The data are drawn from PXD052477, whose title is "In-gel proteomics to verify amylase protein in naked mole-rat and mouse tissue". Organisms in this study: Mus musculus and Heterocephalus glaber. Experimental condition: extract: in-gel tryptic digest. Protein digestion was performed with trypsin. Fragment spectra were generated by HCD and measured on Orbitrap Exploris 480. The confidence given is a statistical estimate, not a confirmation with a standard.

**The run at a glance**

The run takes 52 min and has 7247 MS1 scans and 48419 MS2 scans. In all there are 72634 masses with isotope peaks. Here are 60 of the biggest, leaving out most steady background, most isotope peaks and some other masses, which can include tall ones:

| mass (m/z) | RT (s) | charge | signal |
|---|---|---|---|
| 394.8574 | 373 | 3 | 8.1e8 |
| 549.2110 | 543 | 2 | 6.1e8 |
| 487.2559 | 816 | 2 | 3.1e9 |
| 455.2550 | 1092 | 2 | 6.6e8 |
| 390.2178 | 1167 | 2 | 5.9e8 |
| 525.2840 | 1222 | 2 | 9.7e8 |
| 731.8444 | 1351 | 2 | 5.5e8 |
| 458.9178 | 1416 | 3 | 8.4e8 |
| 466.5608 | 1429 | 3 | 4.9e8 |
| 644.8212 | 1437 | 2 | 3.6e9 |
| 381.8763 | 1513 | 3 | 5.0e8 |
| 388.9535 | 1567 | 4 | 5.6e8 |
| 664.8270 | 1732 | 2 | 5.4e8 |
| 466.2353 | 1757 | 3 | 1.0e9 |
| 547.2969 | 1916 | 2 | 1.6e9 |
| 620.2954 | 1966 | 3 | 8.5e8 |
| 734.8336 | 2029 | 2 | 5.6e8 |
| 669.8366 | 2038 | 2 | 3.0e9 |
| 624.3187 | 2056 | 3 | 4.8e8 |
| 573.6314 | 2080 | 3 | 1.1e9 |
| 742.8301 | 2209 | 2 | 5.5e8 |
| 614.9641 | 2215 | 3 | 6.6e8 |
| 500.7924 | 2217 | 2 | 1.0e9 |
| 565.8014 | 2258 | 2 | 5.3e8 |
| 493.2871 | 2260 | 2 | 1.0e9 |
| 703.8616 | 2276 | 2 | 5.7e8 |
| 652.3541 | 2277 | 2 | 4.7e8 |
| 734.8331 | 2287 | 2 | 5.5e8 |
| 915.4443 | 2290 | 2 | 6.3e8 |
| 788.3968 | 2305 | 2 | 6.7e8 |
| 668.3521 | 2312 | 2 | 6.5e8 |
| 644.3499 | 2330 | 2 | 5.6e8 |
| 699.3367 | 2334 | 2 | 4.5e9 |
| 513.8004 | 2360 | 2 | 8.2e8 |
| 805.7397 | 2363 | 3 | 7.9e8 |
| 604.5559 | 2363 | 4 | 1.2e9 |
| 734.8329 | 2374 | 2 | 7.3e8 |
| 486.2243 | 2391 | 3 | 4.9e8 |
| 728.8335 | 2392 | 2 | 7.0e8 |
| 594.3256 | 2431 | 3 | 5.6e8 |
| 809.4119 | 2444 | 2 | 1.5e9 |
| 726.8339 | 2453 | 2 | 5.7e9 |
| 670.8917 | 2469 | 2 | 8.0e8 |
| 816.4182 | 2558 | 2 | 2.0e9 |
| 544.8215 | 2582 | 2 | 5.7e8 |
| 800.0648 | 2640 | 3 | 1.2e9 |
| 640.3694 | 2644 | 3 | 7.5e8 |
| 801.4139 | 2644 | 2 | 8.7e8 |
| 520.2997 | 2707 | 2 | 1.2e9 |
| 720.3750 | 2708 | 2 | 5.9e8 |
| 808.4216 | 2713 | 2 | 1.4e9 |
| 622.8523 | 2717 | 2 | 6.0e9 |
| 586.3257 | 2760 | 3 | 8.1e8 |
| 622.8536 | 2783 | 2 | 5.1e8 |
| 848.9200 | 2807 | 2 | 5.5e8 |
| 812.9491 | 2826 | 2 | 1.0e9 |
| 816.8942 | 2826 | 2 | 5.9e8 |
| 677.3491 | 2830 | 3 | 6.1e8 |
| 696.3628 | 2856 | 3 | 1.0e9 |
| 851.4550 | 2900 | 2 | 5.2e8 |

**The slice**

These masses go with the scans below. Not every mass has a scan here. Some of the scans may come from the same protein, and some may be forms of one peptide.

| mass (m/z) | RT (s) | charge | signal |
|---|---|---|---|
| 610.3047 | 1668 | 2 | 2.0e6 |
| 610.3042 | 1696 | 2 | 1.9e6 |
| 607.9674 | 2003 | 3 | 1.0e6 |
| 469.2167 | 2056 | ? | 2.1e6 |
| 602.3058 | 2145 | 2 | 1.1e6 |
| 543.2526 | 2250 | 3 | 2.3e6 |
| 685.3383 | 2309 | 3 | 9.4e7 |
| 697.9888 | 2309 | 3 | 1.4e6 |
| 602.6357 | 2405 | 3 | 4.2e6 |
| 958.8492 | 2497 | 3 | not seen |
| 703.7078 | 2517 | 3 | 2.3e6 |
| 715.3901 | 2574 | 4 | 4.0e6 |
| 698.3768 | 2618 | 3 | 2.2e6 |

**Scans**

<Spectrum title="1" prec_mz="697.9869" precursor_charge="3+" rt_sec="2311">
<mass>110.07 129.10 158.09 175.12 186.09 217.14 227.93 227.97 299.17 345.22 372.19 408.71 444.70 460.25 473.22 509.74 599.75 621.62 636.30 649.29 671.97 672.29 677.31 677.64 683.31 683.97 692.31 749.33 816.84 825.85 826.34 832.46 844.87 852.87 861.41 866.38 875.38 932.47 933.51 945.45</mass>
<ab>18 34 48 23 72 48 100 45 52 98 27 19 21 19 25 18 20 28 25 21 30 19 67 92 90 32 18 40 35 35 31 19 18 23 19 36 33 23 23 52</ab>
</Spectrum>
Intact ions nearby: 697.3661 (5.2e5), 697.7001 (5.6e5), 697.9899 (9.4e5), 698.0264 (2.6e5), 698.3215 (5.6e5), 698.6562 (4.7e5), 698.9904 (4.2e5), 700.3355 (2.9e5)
Rank 1: NALVSHLDGTTPVC(+57.02)EDIGR + a calcium ion in place of two protons (+37.947 Da) (site open) [0.40]
Source protein: Cytochrome b-c1 complex subunit 1, mitochondrial (Uqcrc1, Q9CZ13, Mus musculus), if the peptide is right
Identified fragments: 345.22 y3, 186.09 b2, 945.45 y8, 299.17 b3, 158.09 a2, 749.33 y6, 473.22 y8²⁺, 175.12 y1, 444.70 b8²⁺, 460.25 y4, 110.07 immonium H, 692.31 precursor-NH3³⁺

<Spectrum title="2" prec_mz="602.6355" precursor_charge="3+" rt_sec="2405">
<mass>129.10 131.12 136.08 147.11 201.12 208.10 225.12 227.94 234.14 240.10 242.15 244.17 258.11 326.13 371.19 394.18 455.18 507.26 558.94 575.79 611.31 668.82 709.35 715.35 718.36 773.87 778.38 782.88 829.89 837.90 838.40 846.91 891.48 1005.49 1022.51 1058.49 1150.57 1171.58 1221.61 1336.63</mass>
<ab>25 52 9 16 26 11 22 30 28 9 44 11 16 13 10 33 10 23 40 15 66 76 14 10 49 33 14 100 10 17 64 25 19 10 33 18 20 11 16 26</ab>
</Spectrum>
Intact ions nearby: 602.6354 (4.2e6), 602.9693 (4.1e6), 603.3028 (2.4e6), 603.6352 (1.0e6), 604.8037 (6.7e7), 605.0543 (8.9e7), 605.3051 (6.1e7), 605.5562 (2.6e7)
Rank 1: IQEVDAQMLRDIC(+57.02)SK [0.99]
Source protein: Cytochrome b-c1 complex subunit 1, mitochondrial (Uqcrc1, Q9CZ13, Mus musculus)
Identified fragments: 782.88 y13²⁺, 668.82 y11²⁺, 611.31 y10²⁺, 838.40 y14-NH3²⁺, 718.36 y12²⁺, 242.15 b2, 1022.51 y8, 773.87 y13-H2O²⁺, 394.18 y3, 234.14 y2, 1336.63 y11, 129.10 y1-H2O, 846.91 y14²⁺, 507.26 y4, 225.12 b2-NH3, 1150.57 y9, 837.90 y14-H2O²⁺, 147.11 y1, 258.11 internal QE, 1221.61 y10, 575.79 y9²⁺, 709.35 y12-H2O²⁺, 778.38 y6, 1005.49 y8-NH3, 371.19 b3, 240.10 internal QE-H2O

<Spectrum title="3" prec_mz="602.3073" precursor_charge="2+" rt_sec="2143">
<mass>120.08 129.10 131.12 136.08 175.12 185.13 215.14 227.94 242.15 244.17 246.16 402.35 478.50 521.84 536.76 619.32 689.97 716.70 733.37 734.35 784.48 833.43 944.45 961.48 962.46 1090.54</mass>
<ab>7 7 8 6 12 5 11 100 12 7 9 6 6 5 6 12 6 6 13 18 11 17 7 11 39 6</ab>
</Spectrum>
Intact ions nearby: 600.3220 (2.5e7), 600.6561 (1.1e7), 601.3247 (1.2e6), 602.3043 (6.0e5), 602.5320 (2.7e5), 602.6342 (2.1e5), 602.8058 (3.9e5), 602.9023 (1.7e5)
Against scan 2, this peptide measures about 602.28 Da lighter. Shared peaks include scan 2's b2. Shifted by that mass: that scan's y10 to 619.32 (y5 here), y11 to 734.35 (y6 here).
Rank 1: IQEVDAQ(+0.98)MLR [0.90]
Source protein: Cytochrome b-c1 complex subunit 1, mitochondrial (Uqcrc1, Q9CZ13, Mus musculus)
Identified fragments: 962.46 y8, 734.35 y6, 833.43 y7, 175.12 y1, 619.32 y5, 242.15 b2, 944.45 y8-H2O, 536.76 y9-H2O²⁺, 1090.54 y9

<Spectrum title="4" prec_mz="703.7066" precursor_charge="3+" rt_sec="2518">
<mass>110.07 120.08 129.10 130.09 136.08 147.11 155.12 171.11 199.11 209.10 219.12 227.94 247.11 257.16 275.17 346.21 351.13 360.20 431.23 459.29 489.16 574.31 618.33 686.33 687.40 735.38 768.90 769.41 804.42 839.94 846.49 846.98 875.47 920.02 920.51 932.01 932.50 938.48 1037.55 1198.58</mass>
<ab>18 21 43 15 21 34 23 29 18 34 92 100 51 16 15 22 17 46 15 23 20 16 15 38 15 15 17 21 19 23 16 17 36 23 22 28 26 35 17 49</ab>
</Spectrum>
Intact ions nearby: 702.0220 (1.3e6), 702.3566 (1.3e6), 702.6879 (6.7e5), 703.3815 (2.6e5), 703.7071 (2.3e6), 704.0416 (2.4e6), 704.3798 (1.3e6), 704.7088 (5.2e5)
Rank 1: M(+15.99)VLAAAGGVEHQQ(+0.98)LLDLAQK [0.50]; else M(+15.99)VLAAAGGVEHQ(+0.98)QLLDLAQK [0.40]
Source protein: Cytochrome b-c1 complex subunit 1, mitochondrial (Uqcrc1, Q9CZ13, Mus musculus)
Identified fragments (first sequence): 219.12 a2, 247.11 b2, 360.20 b3, 129.10 y1-H2O, 875.47 y17²⁺, 147.11 y1, 932.01 y18²⁺, 459.29 y4, 839.94 y16²⁺, 346.21 y3, 769.41 y14²⁺+i, 804.42 y15²⁺, 110.07 immonium H, 768.90 y14²⁺, 257.16 y2-H2O, 431.23 b4, 275.17 y2, 130.09 y1-NH3, 687.40 y6

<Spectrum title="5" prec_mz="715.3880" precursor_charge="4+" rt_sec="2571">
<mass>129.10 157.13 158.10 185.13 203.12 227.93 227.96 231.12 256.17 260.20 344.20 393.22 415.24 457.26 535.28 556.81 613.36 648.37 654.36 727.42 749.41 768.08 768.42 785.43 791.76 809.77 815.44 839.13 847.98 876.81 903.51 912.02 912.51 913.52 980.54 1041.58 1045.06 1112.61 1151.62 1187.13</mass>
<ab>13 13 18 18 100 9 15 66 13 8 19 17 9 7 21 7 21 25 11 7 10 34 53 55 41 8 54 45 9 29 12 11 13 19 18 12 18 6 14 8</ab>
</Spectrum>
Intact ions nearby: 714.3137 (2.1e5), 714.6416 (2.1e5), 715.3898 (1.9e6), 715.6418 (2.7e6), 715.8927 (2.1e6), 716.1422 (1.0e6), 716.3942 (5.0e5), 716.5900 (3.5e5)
Rank 1: MVLAAAGGVEHQQLLDLAQKHLSSVSR [0.99]
Source protein: Cytochrome b-c1 complex subunit 1, mitochondrial (Uqcrc1, Q9CZ13, Mus musculus)
Identified fragments: 203.12 a2, 231.12 b2, 785.43 y7, 815.44 y23³⁺, 768.42 y21³⁺+i, 839.13 y24³⁺, 791.76 y22³⁺, 768.08 y21³⁺, 876.81 y25³⁺, 648.37 y6, 613.36 y11²⁺, 535.28 y5, 913.52 y8, 344.20 b3, 980.54 y17²⁺, 1045.06 y18²⁺, 185.13 internal LA, 393.22 y7²⁺, 1151.62 y21²⁺, 256.17 internal LAA, 157.13 internal LA-CO, 1041.58 y9, 903.51 y16-NH3²⁺, 912.02 y16²⁺, 847.98 y15²⁺, 415.24 b4, 1187.13 y22²⁺, 457.26 y8²⁺, 556.81 y10²⁺, 727.42 y13²⁺, 1112.61 y10

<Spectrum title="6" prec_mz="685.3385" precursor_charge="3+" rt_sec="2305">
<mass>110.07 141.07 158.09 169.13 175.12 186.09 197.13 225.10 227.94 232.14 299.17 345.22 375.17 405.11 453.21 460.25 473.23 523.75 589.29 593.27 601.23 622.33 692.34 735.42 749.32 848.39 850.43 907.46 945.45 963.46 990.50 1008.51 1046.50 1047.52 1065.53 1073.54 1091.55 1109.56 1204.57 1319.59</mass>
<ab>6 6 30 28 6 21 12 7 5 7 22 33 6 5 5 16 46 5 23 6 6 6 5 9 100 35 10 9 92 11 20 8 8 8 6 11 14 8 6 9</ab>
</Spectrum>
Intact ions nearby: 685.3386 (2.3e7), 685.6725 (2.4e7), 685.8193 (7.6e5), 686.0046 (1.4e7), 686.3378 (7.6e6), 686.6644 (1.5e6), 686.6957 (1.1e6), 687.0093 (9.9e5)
Rank 1: NALVSHLDGTTPVC(+57.02)EDIGR [0.99]
Source protein: Cytochrome b-c1 complex subunit 1, mitochondrial (Uqcrc1, Q9CZ13, Mus musculus)
Identified fragments: 749.32 y6, 945.45 y8, 473.23 y8²⁺, 848.39 y7, 345.22 y3, 158.09 a2, 169.13 internal PV-CO, 589.29 y5, 299.17 b3, 186.09 b2, 990.50 b10-H2O, 460.25 y4, 1091.55 b11-H2O, 197.13 internal PV, 907.46 b9, 735.42 b7, 1319.59 y12, 1008.51 b10, 1109.56 b11, 1046.50 y9, 232.14 y2, 225.10 internal SH, 375.17 y6²⁺, 1204.57 y11, 622.33 b6, 175.12 y1, 601.23 internal PVC(+57.02)ED, 110.07 immonium H, 405.11 internal C(+57.02)ED, 523.75 y9²⁺, 453.21 internal SHLD

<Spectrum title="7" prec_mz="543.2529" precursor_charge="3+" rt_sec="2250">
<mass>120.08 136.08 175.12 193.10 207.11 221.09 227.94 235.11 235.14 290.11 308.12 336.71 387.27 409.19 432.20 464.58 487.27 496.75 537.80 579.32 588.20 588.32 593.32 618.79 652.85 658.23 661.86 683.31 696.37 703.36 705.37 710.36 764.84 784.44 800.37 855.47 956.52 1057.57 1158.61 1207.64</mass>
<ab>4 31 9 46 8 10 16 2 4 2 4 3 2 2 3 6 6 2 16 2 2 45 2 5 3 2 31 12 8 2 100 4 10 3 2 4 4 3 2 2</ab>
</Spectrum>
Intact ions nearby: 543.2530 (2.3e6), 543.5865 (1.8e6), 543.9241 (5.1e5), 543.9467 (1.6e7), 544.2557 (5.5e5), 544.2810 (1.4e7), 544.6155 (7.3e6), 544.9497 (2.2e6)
Rank 1: VYEEDAVPGLTPC(+57.02)R, carrying a sodium ion in place of a proton (+21.982 Da) at an undetermined site [0.65]
Source protein: Cytochrome b-c1 complex subunit 1, mitochondrial (Uqcrc1, Q9CZ13, Mus musculus), if the peptide is right
Identified fragments: 136.08 immonium Y, 683.31 y12²⁺, 764.84 y13²⁺, 175.12 y1, 618.79 y11²⁺, 235.14 a2, 432.20 y3, 658.23 b5, 703.36 y6

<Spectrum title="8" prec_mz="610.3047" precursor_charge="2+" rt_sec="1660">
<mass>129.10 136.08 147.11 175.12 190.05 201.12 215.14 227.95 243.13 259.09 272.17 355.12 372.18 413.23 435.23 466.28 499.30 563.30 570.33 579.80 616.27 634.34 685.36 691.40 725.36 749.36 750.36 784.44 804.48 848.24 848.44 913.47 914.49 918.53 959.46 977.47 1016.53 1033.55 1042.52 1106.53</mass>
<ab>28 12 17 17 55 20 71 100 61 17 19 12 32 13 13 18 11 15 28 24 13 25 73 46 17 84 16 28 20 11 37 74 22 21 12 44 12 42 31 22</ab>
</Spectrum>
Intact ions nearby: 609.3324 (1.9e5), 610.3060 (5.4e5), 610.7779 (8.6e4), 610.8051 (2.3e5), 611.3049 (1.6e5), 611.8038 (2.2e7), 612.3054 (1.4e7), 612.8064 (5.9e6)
Rank 1: IQ(+0.98)EVDAQM(+15.99)LR [0.99]
Source protein: Cytochrome b-c1 complex subunit 1, mitochondrial (Uqcrc1, Q9CZ13, Mus musculus)
Identified fragments: 749.36 y6, 685.36 y6-CH4SO, 215.14 a2, 243.13 b2, 977.47 y8, 848.44 y7, 372.18 b3, 1042.52 y9-CH4SO, 784.44 y7-CH4SO, 634.34 y5, 1106.53 y9, 175.12 y1, 563.30 y4, 435.23 y3, 959.46 y8-H2O, 499.30 y4-CH4SO

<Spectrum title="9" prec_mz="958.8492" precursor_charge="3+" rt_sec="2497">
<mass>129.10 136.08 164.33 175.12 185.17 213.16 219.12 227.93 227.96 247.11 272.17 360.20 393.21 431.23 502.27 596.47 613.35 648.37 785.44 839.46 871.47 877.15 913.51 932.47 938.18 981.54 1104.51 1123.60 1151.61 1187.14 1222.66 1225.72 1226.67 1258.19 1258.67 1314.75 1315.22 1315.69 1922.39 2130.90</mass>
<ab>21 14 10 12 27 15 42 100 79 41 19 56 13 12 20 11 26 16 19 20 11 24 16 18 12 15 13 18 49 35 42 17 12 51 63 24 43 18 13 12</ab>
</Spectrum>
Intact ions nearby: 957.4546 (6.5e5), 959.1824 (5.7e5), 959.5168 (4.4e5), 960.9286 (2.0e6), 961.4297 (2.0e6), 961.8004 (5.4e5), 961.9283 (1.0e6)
Relative to scan 5, the neutral mass is about 16.00 Da heavier. Shared peaks include that scan's y6, y7, y7²⁺, y8, y11²⁺, y21²⁺ and y22²⁺. Shifted by that mass: scan 5's b3 to 360.20, b4 to 431.23.
Rank 1: M(+15.99)VLAAAGGVEHQQLLDLAQKHLSSVSR [0.90]
Source protein: Cytochrome b-c1 complex subunit 1, mitochondrial (Uqcrc1, Q9CZ13, Mus musculus)
Identified fragments: 360.20 b3, 1258.19 y24²⁺, 1151.61 y21²⁺, 219.12 a2, 1222.66 y23²⁺, 247.11 b2, 1187.14 y22²⁺, 613.35 y11²⁺, 839.46 y15-NH3²⁺, 502.27 b5, 785.44 y7, 1225.72 y11, 648.37 y6, 913.51 y8, 393.21 y7²⁺, 431.23 b4, 175.12 y1

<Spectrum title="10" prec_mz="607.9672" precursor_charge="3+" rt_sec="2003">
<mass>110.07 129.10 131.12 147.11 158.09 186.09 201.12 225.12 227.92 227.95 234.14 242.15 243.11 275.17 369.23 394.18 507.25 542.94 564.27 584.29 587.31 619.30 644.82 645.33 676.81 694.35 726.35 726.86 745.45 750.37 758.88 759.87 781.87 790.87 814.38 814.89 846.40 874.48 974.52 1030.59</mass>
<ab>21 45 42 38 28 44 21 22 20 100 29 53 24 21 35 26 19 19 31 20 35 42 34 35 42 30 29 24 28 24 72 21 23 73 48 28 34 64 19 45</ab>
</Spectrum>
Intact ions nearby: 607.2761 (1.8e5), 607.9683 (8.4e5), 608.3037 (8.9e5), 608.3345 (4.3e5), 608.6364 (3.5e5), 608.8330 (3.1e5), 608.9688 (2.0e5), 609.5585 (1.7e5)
Compared with scan 2, the neutral mass is about 16.00 Da heavier. Recurring here: scan 2's b2, y1, y2, y3 and y4. Shifted by that mass, divided by the ion's charge: that scan's y10²⁺ to 619.30, y11²⁺ to 676.81, y12²⁺ to 726.35, y13²⁺ to 790.87.
Rank 1: IQEVDAQM(+15.99)LRDIC(+57.02)SK [0.99]
Source protein: Cytochrome b-c1 complex subunit 1, mitochondrial (Uqcrc1, Q9CZ13, Mus musculus)
Identified fragments: 790.87 y13²⁺, 758.88 y13-CH4SO²⁺, 242.15 b2, 129.10 y1-H2O, 619.30 y10²⁺, 676.81 y11²⁺, 147.11 y1, 587.31 y10-CH4SO²⁺, 846.40 y14-NH3²⁺, 694.35 y12-CH4SO²⁺, 234.14 y2, 726.35 y12²⁺, 394.18 y3, 781.87 y13-H2O²⁺, 225.12 b2-NH3, 507.25 y4

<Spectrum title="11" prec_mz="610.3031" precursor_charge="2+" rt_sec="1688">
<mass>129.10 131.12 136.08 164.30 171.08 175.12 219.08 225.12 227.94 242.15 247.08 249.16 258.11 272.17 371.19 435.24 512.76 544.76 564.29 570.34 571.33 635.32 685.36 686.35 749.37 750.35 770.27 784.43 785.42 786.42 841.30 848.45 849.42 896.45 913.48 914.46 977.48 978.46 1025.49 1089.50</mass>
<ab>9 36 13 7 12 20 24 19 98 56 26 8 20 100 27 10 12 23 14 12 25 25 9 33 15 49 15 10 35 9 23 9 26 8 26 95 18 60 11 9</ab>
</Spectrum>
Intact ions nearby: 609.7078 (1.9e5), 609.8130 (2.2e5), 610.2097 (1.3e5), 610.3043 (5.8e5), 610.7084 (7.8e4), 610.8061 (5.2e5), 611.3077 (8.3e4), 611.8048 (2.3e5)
Compared with scan 3, the neutral mass is about 15.99 Da heavier. Shared peaks include scan 3's b2 and y1. Shifted by that mass: that scan's y5 to 635.32, y6 to 750.35, y7 to 849.42, y8 to 978.46.
Rank 1: IQEVDAQ(+0.98)M(+15.99)LR [0.99]
Source protein: Cytochrome b-c1 complex subunit 1, mitochondrial (Uqcrc1, Q9CZ13, Mus musculus)
Identified fragments: 914.46 y8-CH4SO, 978.46 y8, 242.15 b2, 750.35 y6, 785.42 y7-CH4SO, 686.35 y6-CH4SO, 371.19 b3, 849.42 y7, 635.32 y5, 544.76 y9-H2O²⁺, 175.12 y1, 225.12 b2-NH3, 564.29 y4, 435.24 y3, 1089.50 y9-NH3

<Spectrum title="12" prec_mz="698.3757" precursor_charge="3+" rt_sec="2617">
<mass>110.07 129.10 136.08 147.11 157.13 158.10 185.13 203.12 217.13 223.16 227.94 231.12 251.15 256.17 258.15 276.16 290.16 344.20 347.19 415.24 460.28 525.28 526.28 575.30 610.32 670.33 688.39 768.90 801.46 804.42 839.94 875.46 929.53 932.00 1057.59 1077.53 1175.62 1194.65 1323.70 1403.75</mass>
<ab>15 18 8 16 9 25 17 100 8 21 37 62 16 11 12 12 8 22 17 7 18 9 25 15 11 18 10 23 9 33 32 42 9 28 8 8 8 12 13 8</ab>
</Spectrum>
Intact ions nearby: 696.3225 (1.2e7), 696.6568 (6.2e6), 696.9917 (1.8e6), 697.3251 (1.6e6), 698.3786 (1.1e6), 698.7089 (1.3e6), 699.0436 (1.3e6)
Compared with scan 5, the neutral mass is about 765.42 Da lighter. Recurring here: that scan's b2, b3 and b4. Shifted by that mass, divided by the ion's charge: scan 5's y9 to 276.16 (y2 here), y10 to 347.19 (y3 here), y21²⁺ to 768.90 (y14²⁺ here), y22²⁺ to 804.42 (y15²⁺ here).
Rank 1: MVLAAAGGVEHQQLLDLAQ(+0.98)K [0.99]
Source protein: Cytochrome b-c1 complex subunit 1, mitochondrial (Uqcrc1, Q9CZ13, Mus musculus)
Identified fragments: 203.12 a2, 231.12 b2, 875.46 y17²⁺, 804.42 y15²⁺, 839.94 y16²⁺, 932.00 y18²⁺, 768.90 y14²⁺, 344.20 b3, 129.10 y1-H2O, 460.28 y4, 185.13 internal LA, 347.19 y3, 147.11 y1, 575.30 y5, 110.07 immonium H, 1323.70 y11, 1194.65 y10, 258.15 y2-H2O, 276.16 y2, 256.17 internal LAA, 688.39 y6, 801.46 y7, 929.53 y8, 157.13 internal LA-CO, 1057.59 y9, 415.24 b4

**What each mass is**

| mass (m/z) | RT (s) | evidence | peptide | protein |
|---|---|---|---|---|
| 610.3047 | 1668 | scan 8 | IQ(+0.98)EVDAQM(+15.99)LR | Uqcrc1 |
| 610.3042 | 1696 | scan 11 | IQEVDAQ(+0.98)M(+15.99)LR | Uqcrc1 |
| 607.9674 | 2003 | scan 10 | IQEVDAQM(+15.99)LRDIC(+57.02)SK | Uqcrc1 |
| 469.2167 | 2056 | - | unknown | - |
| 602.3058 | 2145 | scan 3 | IQEVDAQ(+0.98)MLR | Uqcrc1 |
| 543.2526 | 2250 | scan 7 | VYEEDAVPGLTPC(+57.02)R with a sodium ion in place of a proton (+21.982 Da) (unlocalised) (uncertain) | Uqcrc1, if the peptide is right |
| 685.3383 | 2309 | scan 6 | NALVSHLDGTTPVC(+57.02)EDIGR | Uqcrc1 |
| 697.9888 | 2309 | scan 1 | NALVSHLDGTTPVC(+57.02)EDIGR with a calcium ion in place of two protons (+37.947 Da) (unlocalised) (only a guess) | Uqcrc1, if the peptide is right |
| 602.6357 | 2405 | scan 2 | IQEVDAQMLRDIC(+57.02)SK | Uqcrc1 |
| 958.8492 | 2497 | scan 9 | M(+15.99)VLAAAGGVEHQQLLDLAQKHLSSVSR | Uqcrc1 |
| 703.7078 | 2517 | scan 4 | M(+15.99)VLAAAGGVEHQQ(+0.98)LLDLAQK (site uncertain) | Uqcrc1 |
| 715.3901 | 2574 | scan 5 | MVLAAAGGVEHQQLLDLAQKHLSSVSR | Uqcrc1 |
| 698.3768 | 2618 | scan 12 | MVLAAAGGVEHQQLLDLAQ(+0.98)K | Uqcrc1 |

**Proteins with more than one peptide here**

- Scans 2, 3, 4, 5, 6, 8, 9, 10, 11 and 12: 5 peptides of Cytochrome b-c1 complex subunit 1, mitochondrial (Uqcrc1, Q9CZ13, Mus musculus). These scans cover residues 229-255, 397-415 and 433-447 of its 480 residues. Scans 1 and 7 may belong here too.